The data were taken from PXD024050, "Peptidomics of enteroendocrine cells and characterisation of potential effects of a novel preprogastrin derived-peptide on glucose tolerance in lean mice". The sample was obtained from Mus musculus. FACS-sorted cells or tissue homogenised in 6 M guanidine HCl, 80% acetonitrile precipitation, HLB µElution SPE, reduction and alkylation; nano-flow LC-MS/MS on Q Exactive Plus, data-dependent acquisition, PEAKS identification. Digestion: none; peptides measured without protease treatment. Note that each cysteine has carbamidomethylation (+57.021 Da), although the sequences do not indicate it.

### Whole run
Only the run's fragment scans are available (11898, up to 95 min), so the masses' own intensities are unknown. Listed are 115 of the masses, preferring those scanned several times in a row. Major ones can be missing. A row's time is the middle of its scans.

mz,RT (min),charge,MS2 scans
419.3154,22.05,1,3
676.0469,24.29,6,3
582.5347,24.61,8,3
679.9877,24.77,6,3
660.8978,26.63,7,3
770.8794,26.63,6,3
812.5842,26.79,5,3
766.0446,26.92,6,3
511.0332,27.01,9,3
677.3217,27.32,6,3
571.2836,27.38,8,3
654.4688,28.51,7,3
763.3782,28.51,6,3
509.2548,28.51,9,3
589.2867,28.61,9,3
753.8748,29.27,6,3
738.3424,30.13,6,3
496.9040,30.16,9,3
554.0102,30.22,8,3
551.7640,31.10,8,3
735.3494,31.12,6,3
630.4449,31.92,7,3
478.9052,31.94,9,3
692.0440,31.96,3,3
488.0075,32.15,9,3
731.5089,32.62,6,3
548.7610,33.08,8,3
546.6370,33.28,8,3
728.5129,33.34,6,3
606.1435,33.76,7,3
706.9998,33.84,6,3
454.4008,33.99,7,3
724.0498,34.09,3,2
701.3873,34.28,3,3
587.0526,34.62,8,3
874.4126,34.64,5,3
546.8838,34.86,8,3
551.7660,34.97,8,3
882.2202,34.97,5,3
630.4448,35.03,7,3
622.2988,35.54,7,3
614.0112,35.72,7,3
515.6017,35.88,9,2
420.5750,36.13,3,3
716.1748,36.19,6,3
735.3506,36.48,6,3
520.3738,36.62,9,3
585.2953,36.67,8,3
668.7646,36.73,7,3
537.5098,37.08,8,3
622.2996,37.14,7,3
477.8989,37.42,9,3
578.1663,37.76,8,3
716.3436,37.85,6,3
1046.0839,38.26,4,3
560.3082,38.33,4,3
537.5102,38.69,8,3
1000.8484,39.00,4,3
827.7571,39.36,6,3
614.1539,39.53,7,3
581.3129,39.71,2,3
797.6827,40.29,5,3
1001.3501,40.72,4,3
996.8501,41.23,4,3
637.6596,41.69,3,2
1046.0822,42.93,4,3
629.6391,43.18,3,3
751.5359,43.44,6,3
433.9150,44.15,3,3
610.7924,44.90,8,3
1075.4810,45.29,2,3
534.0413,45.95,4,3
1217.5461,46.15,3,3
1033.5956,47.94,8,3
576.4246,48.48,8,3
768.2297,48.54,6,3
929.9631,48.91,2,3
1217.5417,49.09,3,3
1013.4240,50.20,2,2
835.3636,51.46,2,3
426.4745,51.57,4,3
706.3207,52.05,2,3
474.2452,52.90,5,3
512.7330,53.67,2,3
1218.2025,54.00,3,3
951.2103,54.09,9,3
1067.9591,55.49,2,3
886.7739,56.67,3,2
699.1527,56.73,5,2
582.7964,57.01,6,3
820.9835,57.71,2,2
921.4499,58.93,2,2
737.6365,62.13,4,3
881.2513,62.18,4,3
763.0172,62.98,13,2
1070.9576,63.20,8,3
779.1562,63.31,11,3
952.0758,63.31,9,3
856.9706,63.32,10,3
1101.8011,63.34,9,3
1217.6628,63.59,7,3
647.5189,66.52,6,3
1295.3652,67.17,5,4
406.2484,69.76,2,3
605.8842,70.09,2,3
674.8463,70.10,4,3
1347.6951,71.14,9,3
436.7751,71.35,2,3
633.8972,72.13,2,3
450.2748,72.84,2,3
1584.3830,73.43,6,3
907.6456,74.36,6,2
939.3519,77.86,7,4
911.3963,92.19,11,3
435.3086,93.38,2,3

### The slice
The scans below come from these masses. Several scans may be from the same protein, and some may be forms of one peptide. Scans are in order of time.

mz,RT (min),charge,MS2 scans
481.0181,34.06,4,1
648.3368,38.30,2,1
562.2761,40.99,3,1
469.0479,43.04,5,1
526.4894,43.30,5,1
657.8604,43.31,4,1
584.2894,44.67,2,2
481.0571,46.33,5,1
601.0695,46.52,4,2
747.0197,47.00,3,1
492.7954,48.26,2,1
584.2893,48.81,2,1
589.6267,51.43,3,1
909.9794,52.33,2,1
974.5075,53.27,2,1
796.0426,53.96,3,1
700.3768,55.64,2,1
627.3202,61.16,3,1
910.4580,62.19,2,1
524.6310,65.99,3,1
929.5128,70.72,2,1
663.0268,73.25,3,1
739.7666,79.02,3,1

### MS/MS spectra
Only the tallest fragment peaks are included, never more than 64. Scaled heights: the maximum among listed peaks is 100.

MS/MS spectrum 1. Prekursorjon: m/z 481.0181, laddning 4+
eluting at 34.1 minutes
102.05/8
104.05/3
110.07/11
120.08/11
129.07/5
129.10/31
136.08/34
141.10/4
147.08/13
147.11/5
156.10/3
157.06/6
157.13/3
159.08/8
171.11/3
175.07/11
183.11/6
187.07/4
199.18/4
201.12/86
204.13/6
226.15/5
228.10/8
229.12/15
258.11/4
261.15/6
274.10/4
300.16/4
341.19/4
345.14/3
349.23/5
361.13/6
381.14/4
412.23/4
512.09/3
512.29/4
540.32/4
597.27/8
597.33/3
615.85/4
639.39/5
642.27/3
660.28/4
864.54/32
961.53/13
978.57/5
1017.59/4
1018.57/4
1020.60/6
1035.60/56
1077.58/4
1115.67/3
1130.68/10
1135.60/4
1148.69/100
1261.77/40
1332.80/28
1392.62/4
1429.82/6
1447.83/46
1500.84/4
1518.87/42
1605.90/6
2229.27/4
Marked peaks:
y1 147.11
y2 204.13
y3 341.19
y4 412.23
y6 639.39
y8 864.54
y10 1035.60
y11 1148.69
y12 1261.77
y13 1332.80
y14 1447.83
y15 1518.87
y16 1605.90
b2 229.12
b7 660.28
y1-H2O 129.10
y10-NH3 1018.57
y14-H2O 1429.82
b7-H2O 642.27
a2 201.12
int(SS-CO) 147.08
int(SS-H2O) 157.06
int(SA) 159.08
int(LG) 171.11
int(SS) 175.07
int(AD) 187.07
int(PK) 226.15
int(ADA) 258.11
int(SAD) 274.10
int(DAI) 300.16
int(SADA) 345.14
int(SSAD) 361.13
imm H 110.07
Hits:
- DLSSADAILGNPKVKAHGK (prob. 99%)

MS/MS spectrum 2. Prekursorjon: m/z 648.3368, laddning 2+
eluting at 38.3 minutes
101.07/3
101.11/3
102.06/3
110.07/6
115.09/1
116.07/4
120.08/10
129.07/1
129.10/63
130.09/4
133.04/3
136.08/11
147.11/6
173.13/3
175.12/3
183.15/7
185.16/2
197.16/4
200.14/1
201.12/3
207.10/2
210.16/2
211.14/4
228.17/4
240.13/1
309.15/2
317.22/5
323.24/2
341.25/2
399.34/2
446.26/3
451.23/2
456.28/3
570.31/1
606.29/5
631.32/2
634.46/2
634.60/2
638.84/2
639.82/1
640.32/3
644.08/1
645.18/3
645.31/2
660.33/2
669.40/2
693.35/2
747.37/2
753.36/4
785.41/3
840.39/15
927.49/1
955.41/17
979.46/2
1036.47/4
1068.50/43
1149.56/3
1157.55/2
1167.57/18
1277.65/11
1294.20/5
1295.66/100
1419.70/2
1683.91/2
Marked peaks:
y1 147.11
y3 317.22
y4 446.26
y5 606.29
y6 753.36
y7 840.39
y8 955.41
y9 1068.50
y10 1167.57
b2 228.17
b3 341.25
b4 456.28
b9 1036.47
b10 1149.56
y1-H2O 129.10
y1-NH3 130.09
b2-H2O 210.16
b2-NH3 211.14
b3-H2O 323.24
a1 101.11
parent-NH3^2 639.82
parent 1295.66
imm E 102.06
imm F 120.08
imm C(cam) 133.04
Hits:
- KVLDSFCEGLK (prob. 99%)

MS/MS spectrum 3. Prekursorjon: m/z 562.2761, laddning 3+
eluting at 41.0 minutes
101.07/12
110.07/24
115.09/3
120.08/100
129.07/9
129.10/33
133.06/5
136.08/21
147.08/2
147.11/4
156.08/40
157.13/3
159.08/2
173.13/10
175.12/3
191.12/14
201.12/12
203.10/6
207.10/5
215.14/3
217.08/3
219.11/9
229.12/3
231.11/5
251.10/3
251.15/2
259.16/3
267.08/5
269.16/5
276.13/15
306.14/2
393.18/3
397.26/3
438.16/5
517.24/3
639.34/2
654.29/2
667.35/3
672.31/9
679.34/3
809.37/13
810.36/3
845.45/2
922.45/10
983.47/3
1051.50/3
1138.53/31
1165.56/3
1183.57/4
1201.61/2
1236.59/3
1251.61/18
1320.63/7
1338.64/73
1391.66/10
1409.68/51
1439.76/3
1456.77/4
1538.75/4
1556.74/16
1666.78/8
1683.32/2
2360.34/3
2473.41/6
Marked peaks:
y1 156.08
y2 269.16
y3 397.26
y5 672.31
y6 809.37
y7 922.45
y8 1051.50
y9 1138.53
y10 1251.61
y11 1338.64
y12 1409.68
y13 1556.74
b2 129.07
b3 276.13
y2-H2O 251.15
y8-H2O^2 517.24
y11-H2O 1320.63
y12-H2O 1391.66
y13-H2O 1538.75
int(AS) 159.08
int(SL-CO) 173.13
int(AF-CO) 191.12
int(SL) 201.12
int(SE) 217.08
int(AF) 219.11
int(FAS) 306.14
imm H 110.07
imm F 120.08
Hits:
- GAFASLSELHCDKLH (prob. 99%)

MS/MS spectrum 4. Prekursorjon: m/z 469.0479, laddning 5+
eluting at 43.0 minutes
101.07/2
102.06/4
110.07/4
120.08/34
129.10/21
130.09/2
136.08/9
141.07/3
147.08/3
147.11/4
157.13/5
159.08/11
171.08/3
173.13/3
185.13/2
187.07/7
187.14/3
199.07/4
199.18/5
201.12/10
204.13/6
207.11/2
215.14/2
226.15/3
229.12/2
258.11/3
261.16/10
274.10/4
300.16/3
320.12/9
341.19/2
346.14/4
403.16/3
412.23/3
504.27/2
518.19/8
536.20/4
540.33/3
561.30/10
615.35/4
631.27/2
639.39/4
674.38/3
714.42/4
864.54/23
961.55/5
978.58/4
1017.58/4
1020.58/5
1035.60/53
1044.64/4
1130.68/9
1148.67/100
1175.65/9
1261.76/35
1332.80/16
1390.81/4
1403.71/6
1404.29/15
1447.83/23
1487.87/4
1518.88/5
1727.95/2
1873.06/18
Against scan 1, this peptide measures about 420.16 Da heavier. Recurring here: scan 1's y4, y6, y8, y10, y12, y13, y14 and y15.
Marked peaks:
y1 147.11
y2 204.13
y3 341.19
y4 412.23
y5 540.33
y6 639.39
y8 864.54
y9 978.58
y10 1035.60
y12 1261.76
y13 1332.80
y14 1447.83
y15 1518.88
b5 536.20
y1-H2O 129.10
y1-NH3 130.09
y9-NH3 961.55
b2-H2O 199.07
b3-H2O 346.14
b4-H2O 403.16
b5-H2O 518.19
b6-H2O 631.27
a1 102.06
int(SA-H2O) 141.07
int(AI-CO) 157.13
int(SA) 159.08
int(LS-CO) 173.13
int(AI) 185.13
int(AD) 187.07
int(LS) 201.12
int(PK) 226.15
int(DL) 229.12
int(ADA) 258.11
int(SAD) 274.10
int(FGD) 320.12
imm H 110.07
imm F 120.08
Hits:
- ESFGDLSSADAILGNPKVKAHGK (prob. 99%)

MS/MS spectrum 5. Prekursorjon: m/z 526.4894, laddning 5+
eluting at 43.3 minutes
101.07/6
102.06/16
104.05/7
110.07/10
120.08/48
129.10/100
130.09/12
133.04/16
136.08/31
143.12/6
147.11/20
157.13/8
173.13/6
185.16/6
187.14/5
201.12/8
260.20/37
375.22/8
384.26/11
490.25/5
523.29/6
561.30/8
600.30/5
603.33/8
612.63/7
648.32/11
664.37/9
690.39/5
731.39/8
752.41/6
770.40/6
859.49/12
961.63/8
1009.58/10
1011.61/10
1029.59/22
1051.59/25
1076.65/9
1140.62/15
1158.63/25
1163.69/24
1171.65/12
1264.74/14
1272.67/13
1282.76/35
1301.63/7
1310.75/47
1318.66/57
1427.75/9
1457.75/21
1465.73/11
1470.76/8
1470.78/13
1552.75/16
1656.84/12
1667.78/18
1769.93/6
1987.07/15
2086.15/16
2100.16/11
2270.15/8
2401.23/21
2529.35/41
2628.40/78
Marked peaks:
y1 147.11
y2 260.20
y3 375.22
y4 490.25
y5 603.33
y6 731.39
y7 859.49
y9 1029.59
y10 1158.63
y11 1318.66
y12 1465.73
y13 1552.75
y14 1667.78
y21 2401.23
y22 2529.35
b9 961.63
b10 1076.65
b11 1163.69
b12 1310.75
b13 1470.78
b15 1656.84
b16 1769.93
y1-H2O 129.10
y1-NH3 130.09
y10-H2O 1140.62
y11-NH3 1301.63
a12 1282.76
parent 2628.40
imm Q 101.07
imm E 102.06
imm H 110.07
imm F 120.08
imm C(cam) 133.04
Hits:
- VKAHGKKVLDSFCEGLKQLDDLK (prob. 99%)

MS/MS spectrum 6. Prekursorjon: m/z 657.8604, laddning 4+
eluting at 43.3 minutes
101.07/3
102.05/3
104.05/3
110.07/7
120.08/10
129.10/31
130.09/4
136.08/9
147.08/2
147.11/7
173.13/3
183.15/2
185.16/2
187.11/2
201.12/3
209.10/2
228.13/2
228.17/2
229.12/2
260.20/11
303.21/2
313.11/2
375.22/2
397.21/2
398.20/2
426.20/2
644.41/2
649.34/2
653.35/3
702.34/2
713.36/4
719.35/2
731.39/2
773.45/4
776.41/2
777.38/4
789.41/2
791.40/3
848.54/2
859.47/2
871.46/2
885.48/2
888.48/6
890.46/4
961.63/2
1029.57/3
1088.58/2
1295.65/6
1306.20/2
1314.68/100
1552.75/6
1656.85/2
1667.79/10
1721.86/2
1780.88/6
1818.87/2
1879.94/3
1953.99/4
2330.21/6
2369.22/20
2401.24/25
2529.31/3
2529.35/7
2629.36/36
The same neutral mass as scan 5, in a different charge state and at about the same time. Shared peaks include that scan's y1, y2, y3, y6, y13, y14, y21 and y22.
Marked peaks:
y1 147.11
y2 260.20
y3 375.22
y6 731.39
y13 1552.75
y14 1667.79
y15 1780.88
y16 1879.94
y20 2330.21
y21 2401.24
y22 2529.35
b2 228.17
b8 848.54
b9 961.63
b15 1656.85
b16^2 885.48
b21 2369.22
y1-H2O 129.10
y1-NH3 130.09
y19-NH3^2 1088.58
b14-H2O^2 791.40
parent-H2O^4 653.35
imm E 102.05
imm H 110.07
imm F 120.08
Hits:
- VKAHGKKVLDSFCEGLKQLDDLK (prob. 99%)

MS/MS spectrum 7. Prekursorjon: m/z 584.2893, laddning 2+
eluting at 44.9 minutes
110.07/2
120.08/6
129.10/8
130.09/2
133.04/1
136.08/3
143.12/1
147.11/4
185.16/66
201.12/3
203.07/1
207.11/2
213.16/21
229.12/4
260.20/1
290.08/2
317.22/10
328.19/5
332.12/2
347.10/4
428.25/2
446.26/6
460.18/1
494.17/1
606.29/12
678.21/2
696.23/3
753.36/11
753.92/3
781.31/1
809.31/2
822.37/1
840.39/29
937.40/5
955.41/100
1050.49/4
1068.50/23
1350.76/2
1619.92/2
Against scan 2, this peptide measures about 128.10 Da lighter. Recurring here: scan 2's y1, y3, y4, y5, y6, y7, y8 and y9. Shifted by that mass: that scan's b3 to 213.16 (b2 here), b4 to 328.19 (b3 here).
Marked peaks:
y1 147.11
y2 260.20
y3 317.22
y4 446.26
y5 606.29
y6 753.36
y7 840.39
y8 955.41
y9 1068.50
b2 213.16
b3 328.19
y1-H2O 129.10
y1-NH3 130.09
y4-H2O 428.25
y8-H2O 937.40
y9-H2O 1050.49
a2 185.16
int(LD-CO) 201.12
int(DS) 203.07
int(LD) 229.12
int(CE) 290.08
int(CEG) 347.10
int(CEGL) 460.18
int(FCEG) 494.17
imm F 120.08
imm C(cam) 133.04
Hits:
- VLDSFCEGLK (prob. 99%)

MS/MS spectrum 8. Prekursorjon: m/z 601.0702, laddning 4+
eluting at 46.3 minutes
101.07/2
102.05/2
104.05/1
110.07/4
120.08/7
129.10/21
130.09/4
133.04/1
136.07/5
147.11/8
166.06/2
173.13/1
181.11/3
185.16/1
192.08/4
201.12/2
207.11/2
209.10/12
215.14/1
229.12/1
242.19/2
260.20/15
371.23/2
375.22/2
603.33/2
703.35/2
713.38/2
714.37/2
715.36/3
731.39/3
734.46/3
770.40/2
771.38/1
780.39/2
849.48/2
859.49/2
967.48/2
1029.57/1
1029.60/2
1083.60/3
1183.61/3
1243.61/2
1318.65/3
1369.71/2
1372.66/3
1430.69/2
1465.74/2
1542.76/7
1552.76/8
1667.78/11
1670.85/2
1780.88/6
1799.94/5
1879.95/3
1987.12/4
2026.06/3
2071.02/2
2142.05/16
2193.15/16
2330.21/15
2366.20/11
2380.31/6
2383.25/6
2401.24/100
Against scan 5, the neutral mass is about 227.16 Da lighter. The peaks in common include that scan's y5, y6, y7, y9, y11, y12, y13 and y14. Moved by the same mass: that scan's b9 to 734.46 (b7 here), b12 to 1083.60 (b10 here), b13 to 1243.61 (b11 here), b16 to 1542.76 (b14 here).
Marked peaks:
y1 147.11
y2 260.20
y3 375.22
y5 603.33
y6 731.39
y7 859.49
y9 1029.60
y11 1318.65
y12 1465.74
y13 1552.76
y14 1667.78
y15 1780.88
y16 1879.95
y19 2193.15
y20 2330.21
b2 209.10
b7 734.46
b10 1083.60
b11 1243.61
b12 1372.66
b13^2 715.36
b14 1542.76
b15 1670.85
b19 2142.05
y1-H2O 129.10
y1-NH3 130.09
y2-H2O 242.19
y6-H2O 713.38
y6-NH3 714.37
a2 181.11
parent 2401.24
int(LD-CO) 201.12
int(LD) 229.12
imm Q 101.07
imm E 102.05
imm H 110.07
imm F 120.08
imm C(cam) 133.04
Hits:
- AHGKKVLDSFCEGLKQLDDLK (prob. 99%)

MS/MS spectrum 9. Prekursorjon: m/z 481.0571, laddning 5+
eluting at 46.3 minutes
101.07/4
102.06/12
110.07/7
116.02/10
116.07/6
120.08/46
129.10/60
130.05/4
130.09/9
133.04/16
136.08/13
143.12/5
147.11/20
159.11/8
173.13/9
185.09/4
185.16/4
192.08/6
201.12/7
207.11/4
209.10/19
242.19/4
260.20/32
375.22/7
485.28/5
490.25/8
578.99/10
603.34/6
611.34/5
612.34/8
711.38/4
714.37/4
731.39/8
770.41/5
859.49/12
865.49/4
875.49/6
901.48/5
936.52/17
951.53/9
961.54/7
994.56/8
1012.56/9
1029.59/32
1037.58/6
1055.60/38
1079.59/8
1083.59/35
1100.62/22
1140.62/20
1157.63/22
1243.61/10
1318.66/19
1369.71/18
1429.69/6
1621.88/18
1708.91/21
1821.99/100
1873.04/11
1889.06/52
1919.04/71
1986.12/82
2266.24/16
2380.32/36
The same neutral mass as scan 8, in a different charge state and at about the same time. The peaks in common include scan 8's y1, y2, y3, y5, y6, y7, y9 and y11.
Marked peaks:
y1 147.11
y2 260.20
y3 375.22
y4 490.25
y5 603.34
y6 731.39
y7 859.49
y9 1029.59
y11 1318.66
b2 209.10
b9 936.52
b10 1083.59
b11 1243.61
b13 1429.69
y1-H2O 129.10
y1-NH3 130.09
y2-H2O 242.19
y9-NH3 1012.56
y10-H2O 1140.62
imm Q 101.07
imm E 102.06
imm H 110.07
imm F 120.08
imm C(cam) 133.04
Hits:
- AHGKKVLDSFCEGLKQLDDLK (prob. 99%)

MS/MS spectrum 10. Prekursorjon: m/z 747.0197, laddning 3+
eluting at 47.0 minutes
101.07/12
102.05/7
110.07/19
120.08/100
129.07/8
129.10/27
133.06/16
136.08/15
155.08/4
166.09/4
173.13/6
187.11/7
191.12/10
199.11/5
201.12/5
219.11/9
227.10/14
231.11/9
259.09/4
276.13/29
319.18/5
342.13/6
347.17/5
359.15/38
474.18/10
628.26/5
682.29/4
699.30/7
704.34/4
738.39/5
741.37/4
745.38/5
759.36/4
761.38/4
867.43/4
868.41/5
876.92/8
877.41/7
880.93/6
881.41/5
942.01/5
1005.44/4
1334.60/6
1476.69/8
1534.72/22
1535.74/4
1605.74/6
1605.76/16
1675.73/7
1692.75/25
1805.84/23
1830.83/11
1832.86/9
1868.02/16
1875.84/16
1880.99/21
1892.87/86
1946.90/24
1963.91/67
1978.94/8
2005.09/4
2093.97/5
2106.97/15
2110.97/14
Compared with scan 3, this peptide measures about 554.23 Da heavier. The peaks in common include that scan's b2 and b3. Moved by the same mass: scan 3's y7 to 1476.69 (y12 here), y8 to 1605.74 (y13 here), y9 to 1692.75 (y14 here), y10 to 1805.84 (y15 here), y11 to 1892.87 (y16 here).
Marked peaks:
y1 133.06
y3 359.15
y4 474.18
y12 1476.69
y13 1605.74
y14 1692.75
y15 1805.84
y16 1892.87
y17 1963.91
y18 2110.97
b2 129.07
b3 276.13
b4 347.17
b19 2106.97
y3-NH3 342.13
y14-NH3 1675.73
y16-NH3 1875.84
y17-NH3 1946.90
y18-NH3 2093.97
a4 319.18
int(SL-CO) 173.13
int(AF-CO) 191.12
int(PE-CO) 199.11
int(SL) 201.12
int(AF) 219.11
int(PE) 227.10
imm E 102.05
imm H 110.07
imm F 120.08
Hits:
- GAFASLSELHCDKLHVDPEN (prob. 99%)

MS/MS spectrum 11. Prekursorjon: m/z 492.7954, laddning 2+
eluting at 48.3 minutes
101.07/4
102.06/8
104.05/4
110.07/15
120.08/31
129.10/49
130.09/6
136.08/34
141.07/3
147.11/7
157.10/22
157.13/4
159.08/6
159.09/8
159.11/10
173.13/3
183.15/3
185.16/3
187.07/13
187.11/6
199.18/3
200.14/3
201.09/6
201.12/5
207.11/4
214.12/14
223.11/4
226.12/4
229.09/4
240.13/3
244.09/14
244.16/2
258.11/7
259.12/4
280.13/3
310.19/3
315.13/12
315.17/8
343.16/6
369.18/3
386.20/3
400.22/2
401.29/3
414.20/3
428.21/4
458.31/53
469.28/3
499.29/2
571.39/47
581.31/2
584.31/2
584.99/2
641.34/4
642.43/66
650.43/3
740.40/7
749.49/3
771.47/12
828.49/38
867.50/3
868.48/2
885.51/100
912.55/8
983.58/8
Marked peaks:
y3 401.29
y4 458.31
y5 571.39
y6 642.43
y7 771.47
y8 828.49
y9 885.51
b2 157.10
b3 214.12
b4 343.16
b5 414.20
b7 584.31
b8 740.40
y9-H2O 867.50
y9-NH3 868.48
a2 129.10
a4 315.17
a5 386.20
int(GE-CO) 159.08
int(GE) 187.07
int(EA) 201.09
int(GGE) 244.09
int(GEA) 258.11
int(GGEA) 315.13
imm E 102.06
Hits:
- VGGEALGRLL (prob. 99%)

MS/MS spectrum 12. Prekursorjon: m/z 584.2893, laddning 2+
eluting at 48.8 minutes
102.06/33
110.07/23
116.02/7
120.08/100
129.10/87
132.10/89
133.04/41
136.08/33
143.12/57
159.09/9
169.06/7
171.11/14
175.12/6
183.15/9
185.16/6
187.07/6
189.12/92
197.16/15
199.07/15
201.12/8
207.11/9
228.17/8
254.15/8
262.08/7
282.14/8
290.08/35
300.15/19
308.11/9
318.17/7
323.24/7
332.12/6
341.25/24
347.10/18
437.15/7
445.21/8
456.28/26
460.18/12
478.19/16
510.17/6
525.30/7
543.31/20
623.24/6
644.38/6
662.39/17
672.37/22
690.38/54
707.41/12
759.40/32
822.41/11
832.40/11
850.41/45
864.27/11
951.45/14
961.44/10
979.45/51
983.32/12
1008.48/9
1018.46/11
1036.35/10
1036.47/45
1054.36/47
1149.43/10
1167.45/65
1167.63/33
Compared with scan 2, the neutral mass is about 128.10 Da lighter. Shared peaks include that scan's b2, b3, b4 and b9. Moved by the same mass: that scan's y3 to 189.12 (y2 here), y4 to 318.17 (y3 here), y5 to 478.19 (y4 here).
Marked peaks:
y1 132.10
y2 189.12
y3 318.17
y4 478.19
b2 228.17
b3 341.25
b4 456.28
b5 543.31
b6 690.38
b7 850.41
b8 979.45
b9 1036.47
y2-H2O 171.11
y3-H2O 300.15
y4-H2O 460.18
b3-H2O 323.24
b5-H2O 525.30
b6-H2O 672.37
b7-H2O 832.40
b8-H2O 961.44
b9-H2O 1018.46
a6 662.39
a7 822.41
a8 951.45
a9 1008.48
int(EG-H2O) 169.06
int(EG) 187.07
int(CE-CO) 262.08
int(CE) 290.08
int(FC) 308.11
int(CEG) 347.10
int(FCE) 437.15
int(DSFC) 510.17
imm E 102.06
imm F 120.08
imm C(cam) 133.04
Hits:
- KVLDSFCEGL (prob. 99%)

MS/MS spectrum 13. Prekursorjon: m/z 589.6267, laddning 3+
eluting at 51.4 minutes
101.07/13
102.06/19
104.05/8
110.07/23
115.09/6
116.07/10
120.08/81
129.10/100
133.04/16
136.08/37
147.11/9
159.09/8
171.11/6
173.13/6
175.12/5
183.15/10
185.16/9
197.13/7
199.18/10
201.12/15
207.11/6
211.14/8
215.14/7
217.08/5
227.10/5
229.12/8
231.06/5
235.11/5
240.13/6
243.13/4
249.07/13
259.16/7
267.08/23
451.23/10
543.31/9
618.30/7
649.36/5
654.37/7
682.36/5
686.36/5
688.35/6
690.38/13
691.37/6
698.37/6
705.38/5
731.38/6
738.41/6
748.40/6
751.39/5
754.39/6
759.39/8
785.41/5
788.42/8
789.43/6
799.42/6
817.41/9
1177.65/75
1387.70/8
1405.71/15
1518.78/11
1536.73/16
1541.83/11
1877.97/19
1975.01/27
Against scan 12, this peptide measures about 599.29 Da heavier. Recurring here: that scan's b5 and b6. Shifted by that mass: that scan's y1 to 731.38 (y6 here), y2 to 788.42 (y7 here).
Marked peaks:
y2 249.07
y5 618.30
y6 731.38
y7 788.42
b5 543.31
b6 690.38
b12 1405.71
b13 1518.78
b14^2 817.41
y2-H2O 231.06
b2-NH3 211.14
b12-H2O 1387.70
b13-NH3^2 751.39
imm Q 101.07
imm E 102.06
imm F 120.08
imm C(cam) 133.04
Hits:
- KVLDSFCEGLKQLDD (prob. 99%)

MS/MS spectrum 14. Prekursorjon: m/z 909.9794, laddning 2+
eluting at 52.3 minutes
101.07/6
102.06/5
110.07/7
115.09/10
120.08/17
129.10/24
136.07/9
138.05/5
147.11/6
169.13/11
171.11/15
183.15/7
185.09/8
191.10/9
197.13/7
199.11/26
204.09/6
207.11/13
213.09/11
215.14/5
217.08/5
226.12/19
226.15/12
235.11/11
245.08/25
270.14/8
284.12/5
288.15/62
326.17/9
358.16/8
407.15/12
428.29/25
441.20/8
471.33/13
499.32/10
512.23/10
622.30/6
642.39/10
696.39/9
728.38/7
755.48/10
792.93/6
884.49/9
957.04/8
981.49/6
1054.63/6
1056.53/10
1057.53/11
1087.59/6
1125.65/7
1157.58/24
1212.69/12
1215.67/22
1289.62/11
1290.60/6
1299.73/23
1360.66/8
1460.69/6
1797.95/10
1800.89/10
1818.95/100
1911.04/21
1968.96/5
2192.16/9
Marked peaks:
y1 147.11
y4 471.33
y6 642.39
y7 755.48
y10 1054.63
y11 1125.65
y12 1212.69
y13 1299.73
y16^2 792.93
b2 235.11
b4 407.15
y1-H2O 129.10
a2 207.11
parent 1818.95
imm F 120.08
Hits:
- SFGDLSSADAILGNPKVK (prob. 99%)

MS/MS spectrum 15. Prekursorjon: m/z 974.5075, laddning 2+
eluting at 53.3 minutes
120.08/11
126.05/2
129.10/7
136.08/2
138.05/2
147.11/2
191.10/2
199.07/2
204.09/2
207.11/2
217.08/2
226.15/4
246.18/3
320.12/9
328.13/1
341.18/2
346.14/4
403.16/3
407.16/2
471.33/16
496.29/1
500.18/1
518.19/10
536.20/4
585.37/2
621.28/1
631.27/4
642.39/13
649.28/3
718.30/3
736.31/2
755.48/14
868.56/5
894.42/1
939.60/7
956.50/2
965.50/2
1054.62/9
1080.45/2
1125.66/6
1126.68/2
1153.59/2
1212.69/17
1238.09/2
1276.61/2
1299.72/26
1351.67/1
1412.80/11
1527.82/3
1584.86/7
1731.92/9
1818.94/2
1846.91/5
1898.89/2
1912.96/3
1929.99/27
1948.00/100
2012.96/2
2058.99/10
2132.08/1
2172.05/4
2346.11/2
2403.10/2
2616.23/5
Relative to scan 14, this peptide measures about 129.06 Da heavier. Recurring here: scan 14's y1, y4, y6, y7, y10, y11, y12 and y13.
Marked peaks:
y1 147.11
y2 246.18
y4 471.33
y5 585.37
y6 642.39
y7 755.48
y8 868.56
y9 939.60
y10 1054.62
y11 1125.66
y12 1212.69
y13 1299.72
y14 1412.80
y16 1584.86
y17 1731.92
b2 217.08
b5 536.20
b6 649.28
b7 736.31
b11 1080.45
y1-H2O 129.10
b2-H2O 199.07
b3-H2O 346.14
b4-H2O 403.16
b5-H2O 518.19
b6-H2O 631.27
b7-H2O 718.30
a6 621.28
parent-H2O^2 965.50
parent 1948.00
int(PK) 226.15
int(FGD) 320.12
int(SFGD) 407.16
imm F 120.08
Hits:
- ESFGDLSSADAILGNPKVK (prob. 99%)

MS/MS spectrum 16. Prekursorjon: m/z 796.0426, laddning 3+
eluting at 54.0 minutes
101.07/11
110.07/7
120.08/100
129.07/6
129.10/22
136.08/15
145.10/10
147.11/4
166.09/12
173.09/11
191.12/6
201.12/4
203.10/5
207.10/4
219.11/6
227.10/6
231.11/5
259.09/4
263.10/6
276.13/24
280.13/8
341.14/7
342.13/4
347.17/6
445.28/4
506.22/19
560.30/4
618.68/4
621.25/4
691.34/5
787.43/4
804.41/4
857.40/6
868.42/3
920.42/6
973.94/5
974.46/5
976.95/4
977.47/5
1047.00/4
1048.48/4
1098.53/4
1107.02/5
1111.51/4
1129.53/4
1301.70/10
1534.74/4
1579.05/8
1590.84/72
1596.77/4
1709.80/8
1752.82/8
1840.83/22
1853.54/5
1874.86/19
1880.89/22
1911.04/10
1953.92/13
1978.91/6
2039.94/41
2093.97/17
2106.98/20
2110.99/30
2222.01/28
Against scan 10, the neutral mass is about 147.07 Da heavier. The peaks in common include that scan's b2, b3, b4 and b19. Shifted by that mass: scan 10's y1 to 280.13 (y2 here), y3 to 506.22 (y4 here), y4 to 621.25 (y5 here), y16 to 2039.94 (y17 here), y17 to 2110.99 (y18 here).
Marked peaks:
y1 166.09
y2 280.13
y4 506.22
y5 621.25
y15^2 920.42
y16^2 976.95
y17 2039.94
y18 2110.99
y19^2 1129.53
b2 129.07
b3 276.13
b4 347.17
b17 1880.89
b19 2106.98
y2-NH3 263.10
a2 101.07
int(AF-CO) 191.12
int(SL) 201.12
int(AF) 219.11
int(PE) 227.10
int(PEN) 341.14
int(DPE) 342.13
imm H 110.07
imm F 120.08
Hits:
- GAFASLSELHCDKLHVDPENF (prob. 99%)

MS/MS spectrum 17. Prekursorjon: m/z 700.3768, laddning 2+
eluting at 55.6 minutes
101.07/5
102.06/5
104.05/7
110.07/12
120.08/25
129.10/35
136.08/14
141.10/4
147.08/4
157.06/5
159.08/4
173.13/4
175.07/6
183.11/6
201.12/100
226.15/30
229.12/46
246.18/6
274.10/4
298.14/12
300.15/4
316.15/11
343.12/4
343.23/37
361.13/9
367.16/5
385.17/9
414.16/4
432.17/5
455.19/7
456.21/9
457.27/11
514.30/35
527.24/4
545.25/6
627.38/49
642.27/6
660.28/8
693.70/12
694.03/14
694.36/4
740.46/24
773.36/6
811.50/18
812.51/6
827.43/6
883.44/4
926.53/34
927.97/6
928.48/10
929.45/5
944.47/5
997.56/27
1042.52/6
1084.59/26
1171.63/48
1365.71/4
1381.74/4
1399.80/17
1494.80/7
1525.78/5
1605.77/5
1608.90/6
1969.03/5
Relative to scan 1, this peptide measures about 521.30 Da lighter. Shared peaks include that scan's b2 and b7. Shifted by that mass: scan 1's y8 to 343.23 (y3 here), y10 to 514.30 (y5 here), y11 to 627.38 (y6 here), y12 to 740.46 (y7 here), y13 to 811.50 (y8 here).
Marked peaks:
y2 246.18
y3 343.23
y4 457.27
y5 514.30
y6 627.38
y7 740.46
y8 811.50
y9 926.53
y10 997.56
y11 1084.59
y12 1171.63
b2 229.12
b3 316.15
b7 660.28
b8 773.36
b3-H2O 298.14
b4-H2O 385.17
b5-H2O 456.21
b7-H2O 642.27
a2 201.12
int(SS-CO) 147.08
int(SS-H2O) 157.06
int(SA) 159.08
int(SS) 175.07
int(PK) 226.15
int(SAD) 274.10
int(DAI) 300.15
int(SSAD) 361.13
Hits:
- DLSSADAILGNPKV (prob. 99%)

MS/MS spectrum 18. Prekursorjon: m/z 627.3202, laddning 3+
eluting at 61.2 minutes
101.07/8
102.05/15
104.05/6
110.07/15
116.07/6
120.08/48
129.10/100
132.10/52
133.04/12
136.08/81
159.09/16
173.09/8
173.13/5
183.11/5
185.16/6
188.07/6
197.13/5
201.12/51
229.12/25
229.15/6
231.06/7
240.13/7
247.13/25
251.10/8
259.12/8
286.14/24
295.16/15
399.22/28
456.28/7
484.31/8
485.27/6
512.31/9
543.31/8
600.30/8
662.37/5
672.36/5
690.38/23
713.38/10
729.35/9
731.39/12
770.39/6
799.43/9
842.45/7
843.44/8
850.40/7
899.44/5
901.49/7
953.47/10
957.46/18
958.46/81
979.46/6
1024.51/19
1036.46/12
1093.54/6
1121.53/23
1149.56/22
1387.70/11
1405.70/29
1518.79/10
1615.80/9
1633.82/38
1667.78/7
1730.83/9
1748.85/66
Against scan 13, the neutral mass is about 113.08 Da heavier. The peaks in common include that scan's b5, b6, b12 and b13. Shifted by that mass: that scan's y5 to 731.39 (y6 here), y7 to 901.49 (y8 here).
Marked peaks:
y1 132.10
y2 247.13
y6 731.39
y8 901.49
b4 456.28
b5 543.31
b6 690.38
b7 850.40
b8 979.46
b9 1036.46
b10 1149.56
b12 1405.70
b13 1518.79
b14 1633.82
b15 1748.85
y2-H2O 229.12
y6-H2O 713.38
b6-H2O 672.36
b12-H2O 1387.70
b14-H2O 1615.80
b15-H2O 1730.83
int(KQLD) 485.27
imm Q 101.07
imm E 102.05
imm F 120.08
imm C(cam) 133.04
Hits:
- KVLDSFCEGLKQLDDL (prob. 99%)

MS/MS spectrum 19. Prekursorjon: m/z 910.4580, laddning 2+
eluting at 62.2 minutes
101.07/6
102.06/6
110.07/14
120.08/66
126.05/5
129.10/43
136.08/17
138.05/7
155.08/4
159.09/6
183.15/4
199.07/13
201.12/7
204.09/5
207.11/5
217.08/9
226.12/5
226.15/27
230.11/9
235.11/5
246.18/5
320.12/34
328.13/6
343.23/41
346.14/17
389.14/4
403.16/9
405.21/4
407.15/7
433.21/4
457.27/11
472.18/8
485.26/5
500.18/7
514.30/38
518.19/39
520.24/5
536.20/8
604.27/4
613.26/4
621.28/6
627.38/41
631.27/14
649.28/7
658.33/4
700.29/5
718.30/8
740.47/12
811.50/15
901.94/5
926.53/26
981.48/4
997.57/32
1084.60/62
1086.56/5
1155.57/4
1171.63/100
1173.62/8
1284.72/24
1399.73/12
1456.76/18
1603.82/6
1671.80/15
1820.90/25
Relative to scan 15, the neutral mass is about 128.10 Da lighter. The peaks in common include that scan's b2, b5 and b6. Shifted by that mass: scan 15's y4 to 343.23 (y3 here), y5 to 457.27 (y4 here), y6 to 514.30 (y5 here), y7 to 627.38 (y6 here), y8 to 740.47 (y7 here).
Marked peaks:
y2 246.18
y3 343.23
y4 457.27
y5 514.30
y6 627.38
y7 740.47
y8 811.50
y9 926.53
y10 997.57
y11 1084.60
y12 1171.63
y13 1284.72
y14 1399.73
y15 1456.76
y16 1603.82
b2 217.08
b5 536.20
b6 649.28
b2-H2O 199.07
b3-H2O 346.14
b4-H2O 403.16
b5-H2O 518.19
b6-H2O 631.27
b7-H2O 718.30
a1 102.06
a6 621.28
parent-NH3^2 901.94
int(LS) 201.12
int(SF-CO) 207.11
int(PK) 226.15
int(SF) 235.11
int(FGD) 320.12
int(SFGD) 407.15
int(FGDL) 433.21
imm F 120.08
Hits:
- ESFGDLSSADAILGNPKV (prob. 99%)

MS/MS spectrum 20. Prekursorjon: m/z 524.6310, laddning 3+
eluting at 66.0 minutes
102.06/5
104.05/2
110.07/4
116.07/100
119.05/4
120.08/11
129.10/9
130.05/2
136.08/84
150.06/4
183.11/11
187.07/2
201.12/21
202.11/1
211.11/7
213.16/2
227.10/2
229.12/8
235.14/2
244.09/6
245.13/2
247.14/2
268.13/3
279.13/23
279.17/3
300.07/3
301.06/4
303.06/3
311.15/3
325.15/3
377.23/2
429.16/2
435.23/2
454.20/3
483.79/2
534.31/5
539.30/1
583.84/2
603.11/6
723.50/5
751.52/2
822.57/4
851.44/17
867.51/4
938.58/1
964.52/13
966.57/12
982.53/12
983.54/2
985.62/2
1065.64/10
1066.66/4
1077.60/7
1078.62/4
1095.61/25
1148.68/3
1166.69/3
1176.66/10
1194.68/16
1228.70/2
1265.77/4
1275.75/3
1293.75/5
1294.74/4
Marked peaks:
y1 116.07
y2 279.13
b2 229.12
b9^2 435.23
b10 982.53
b11 1095.61
b12 1194.68
b13 1293.75
b2-H2O 211.11
b3-H2O 268.13
b4-H2O 325.15
b5-H2O 454.20
b9-H2O 851.44
b10-H2O 964.52
b11-H2O 1077.60
b11-H2O^2 539.30
b12-H2O 1176.66
b13-H2O 1275.75
a1 102.06
a2 201.12
a12 1166.69
int(GE) 187.07
int(LV) 213.16
int(GGE) 244.09
imm Y 136.08
Hits:
- EVGGEALGRLLVVYP (prob. 99%)

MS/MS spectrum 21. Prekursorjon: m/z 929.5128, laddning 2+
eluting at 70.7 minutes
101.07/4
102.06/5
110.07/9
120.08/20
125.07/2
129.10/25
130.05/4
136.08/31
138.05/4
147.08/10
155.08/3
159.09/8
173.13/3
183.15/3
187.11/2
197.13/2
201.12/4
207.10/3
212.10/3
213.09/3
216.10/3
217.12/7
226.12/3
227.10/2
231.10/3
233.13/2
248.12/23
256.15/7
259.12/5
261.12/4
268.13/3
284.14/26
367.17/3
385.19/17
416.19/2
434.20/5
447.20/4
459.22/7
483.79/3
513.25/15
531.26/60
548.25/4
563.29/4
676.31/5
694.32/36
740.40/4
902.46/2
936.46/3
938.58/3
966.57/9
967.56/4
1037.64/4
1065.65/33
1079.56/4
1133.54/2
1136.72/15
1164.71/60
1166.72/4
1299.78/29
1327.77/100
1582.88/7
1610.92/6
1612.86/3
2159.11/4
Marked peaks:
y1 147.08
y2 248.12
y3 434.20
y4 531.26
y5 694.32
b8 740.40
b10 966.57
b10^2 483.79
b11 1065.65
b12 1164.71
b13 1327.77
b15 1610.92
y1-NH3 130.05
y2-NH3 231.10
y3-H2O 416.19
y4-H2O 513.25
y5-H2O 676.31
a2 129.10
a10 938.58
a11 1037.64
a13 1299.78
int(YP-CO) 233.13
int(PW-CO) 256.15
int(YP) 261.12
int(PW) 284.14
int(PWT-H2O) 367.17
int(PWT) 385.19
int(YPW) 447.20
int(YPWT) 548.25
imm Q 101.07
imm E 102.06
imm Y 136.08
imm W 159.09
Hits:
- VGGEALGRLLVVYPWTQ (prob. 98%)

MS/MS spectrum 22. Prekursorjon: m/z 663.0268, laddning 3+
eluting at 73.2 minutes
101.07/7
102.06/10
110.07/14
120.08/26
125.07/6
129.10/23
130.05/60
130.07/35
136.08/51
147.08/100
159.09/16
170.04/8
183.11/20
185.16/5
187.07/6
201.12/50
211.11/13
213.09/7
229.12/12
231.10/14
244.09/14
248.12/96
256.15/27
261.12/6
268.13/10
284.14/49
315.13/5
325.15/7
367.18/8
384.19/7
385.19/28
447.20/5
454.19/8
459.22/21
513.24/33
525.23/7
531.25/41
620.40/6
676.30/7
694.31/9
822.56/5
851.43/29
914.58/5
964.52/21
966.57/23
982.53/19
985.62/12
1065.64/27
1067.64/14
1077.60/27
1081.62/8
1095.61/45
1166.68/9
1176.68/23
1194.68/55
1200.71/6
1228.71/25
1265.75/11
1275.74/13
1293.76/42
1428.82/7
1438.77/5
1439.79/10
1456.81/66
Against scan 21, the neutral mass is about 129.05 Da heavier. Shared peaks include scan 21's y1, y2, y4 and y5. Shifted by that mass: that scan's b10 to 1095.61 (b11 here), b11 to 1194.68 (b12 here), b12 to 1293.76 (b13 here), b13 to 1456.81 (b14 here).
Marked peaks:
y1 147.08
y2 248.12
y4 531.25
y5 694.31
b2 229.12
b10 982.53
b11 1095.61
b12 1194.68
b13 1293.76
b14 1456.81
y1-NH3 130.05
y2-NH3 231.10
y4-H2O 513.24
y5-H2O 676.30
b2-H2O 211.11
b3-H2O 268.13
b4-H2O 325.15
b5-H2O 454.19
b6-H2O 525.23
b9-H2O 851.43
b10-H2O 964.52
b11-H2O 1077.60
b12-H2O 1176.68
b13-H2O 1275.74
b14-NH3 1439.79
a1 102.06
a2 201.12
a12 1166.68
a13 1265.75
a14 1428.82
int(GE) 187.07
int(GGE) 244.09
int(PW-CO) 256.15
int(YP) 261.12
int(PW) 284.14
int(GGEA) 315.13
int(PWT-H2O) 367.18
int(PWT) 385.19
int(YPW) 447.20
imm Q 101.07
imm Y 136.08
imm W 159.09
Hits:
- EVGGEALGRLLVVYPWTQ (prob. 90%)

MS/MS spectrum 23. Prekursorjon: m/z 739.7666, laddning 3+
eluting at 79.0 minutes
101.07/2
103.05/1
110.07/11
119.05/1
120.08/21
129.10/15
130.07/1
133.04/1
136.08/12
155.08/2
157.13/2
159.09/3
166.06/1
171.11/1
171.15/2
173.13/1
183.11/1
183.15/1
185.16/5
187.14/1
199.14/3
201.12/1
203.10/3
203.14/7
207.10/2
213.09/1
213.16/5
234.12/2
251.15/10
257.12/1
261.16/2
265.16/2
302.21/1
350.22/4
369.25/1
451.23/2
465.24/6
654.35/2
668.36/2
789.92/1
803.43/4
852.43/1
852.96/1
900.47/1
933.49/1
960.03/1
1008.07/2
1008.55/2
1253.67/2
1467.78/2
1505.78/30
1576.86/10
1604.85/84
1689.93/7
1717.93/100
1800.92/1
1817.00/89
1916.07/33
Marked peaks:
y2 203.14
y3 302.21
b2 251.15
b3 350.22
b4 465.24
b13 1505.78
b14 1604.85
b15 1717.93
b16 1817.00
b17 1916.07
b18^2 1008.07
a14 1576.86
a15 1689.93
int(LG) 171.11
int(VV-CO) 171.15
int(VL-CO) 185.16
int(VV) 199.14
int(DP) 213.09
int(VL) 213.16
imm H 110.07
imm F 120.08
Hits:
- LHVDPENFRLLGNVLVVVLA (prob. 90%)

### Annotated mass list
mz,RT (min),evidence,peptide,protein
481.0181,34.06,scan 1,DLSSADAILGNPKVKAHGK,"Hemoglobin fetal subunit beta (P02081) of Bos taurus (or a close relative), a contaminant"
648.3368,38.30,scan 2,KVLDSFCEGLK,"Hemoglobin fetal subunit beta (P02081) of Bos taurus (or a close relative), a contaminant"
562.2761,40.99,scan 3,GAFASLSELHCDKLH,"Hemoglobin fetal subunit beta (P02081) of Bos taurus (or a close relative), a contaminant"
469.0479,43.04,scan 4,ESFGDLSSADAILGNPKVKAHGK,"Hemoglobin fetal subunit beta (P02081) of Bos taurus (or a close relative), a contaminant"
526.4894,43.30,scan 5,VKAHGKKVLDSFCEGLKQLDDLK,"Hemoglobin fetal subunit beta (P02081) of Bos taurus (or a close relative), a contaminant"
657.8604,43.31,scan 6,VKAHGKKVLDSFCEGLKQLDDLK,"Hemoglobin fetal subunit beta (P02081) of Bos taurus (or a close relative), a contaminant"
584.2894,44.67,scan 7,VLDSFCEGLK,"Hemoglobin fetal subunit beta (P02081) of Bos taurus (or a close relative), a contaminant"
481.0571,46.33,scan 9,AHGKKVLDSFCEGLKQLDDLK,"Hemoglobin fetal subunit beta (P02081) of Bos taurus (or a close relative), a contaminant"
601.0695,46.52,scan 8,AHGKKVLDSFCEGLKQLDDLK,"Hemoglobin fetal subunit beta (P02081) of Bos taurus (or a close relative), a contaminant"
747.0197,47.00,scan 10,GAFASLSELHCDKLHVDPEN,"Hemoglobin fetal subunit beta (P02081) of Bos taurus (or a close relative), a contaminant"
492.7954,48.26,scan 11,VGGEALGRLL,"Hemoglobin fetal subunit beta (P02081) of Bos taurus (or a close relative), a contaminant"
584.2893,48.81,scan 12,KVLDSFCEGL,"Hemoglobin fetal subunit beta (P02081) of Bos taurus (or a close relative), a contaminant"
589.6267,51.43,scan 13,KVLDSFCEGLKQLDD,"Hemoglobin fetal subunit beta (P02081) of Bos taurus (or a close relative), a contaminant"
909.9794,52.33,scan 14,SFGDLSSADAILGNPKVK,"Hemoglobin fetal subunit beta (P02081) of Bos taurus (or a close relative), a contaminant"
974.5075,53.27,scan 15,ESFGDLSSADAILGNPKVK,"Hemoglobin fetal subunit beta (P02081) of Bos taurus (or a close relative), a contaminant"
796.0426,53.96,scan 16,GAFASLSELHCDKLHVDPENF,"Hemoglobin fetal subunit beta (P02081) of Bos taurus (or a close relative), a contaminant"
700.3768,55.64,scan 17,DLSSADAILGNPKV,"Hemoglobin fetal subunit beta (P02081) of Bos taurus (or a close relative), a contaminant"
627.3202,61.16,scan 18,KVLDSFCEGLKQLDDL,"Hemoglobin fetal subunit beta (P02081) of Bos taurus (or a close relative), a contaminant"
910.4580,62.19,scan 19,ESFGDLSSADAILGNPKV,"Hemoglobin fetal subunit beta (P02081) of Bos taurus (or a close relative), a contaminant"
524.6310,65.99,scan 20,EVGGEALGRLLVVYP,"Hemoglobin fetal subunit beta (P02081) of Bos taurus (or a close relative), a contaminant"
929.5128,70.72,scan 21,VGGEALGRLLVVYPWTQ,"Hemoglobin fetal subunit beta (P02081) of Bos taurus (or a close relative), a contaminant"
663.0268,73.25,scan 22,EVGGEALGRLLVVYPWTQ,"Hemoglobin fetal subunit beta (P02081) of Bos taurus (or a close relative), a contaminant"
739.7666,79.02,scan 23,LHVDPENFRLLGNVLVVVLA,"Hemoglobin fetal subunit beta (P02081) of Bos taurus (or a close relative), a contaminant"

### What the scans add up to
- Scans 1, 2, 3, 4, 5, 6, 7, 8, 9, 10, 11, 12, 13, 14, 15, 16, 17, 18, 19, 20, 21, 22 and 23: 21 peptides of Hemoglobin fetal subunit beta (P02081, Bos taurus), a common contaminant. These scans cover residues 21-38 and 42-114 of its 145 residues. 4 of the peptides could also come from a close relative.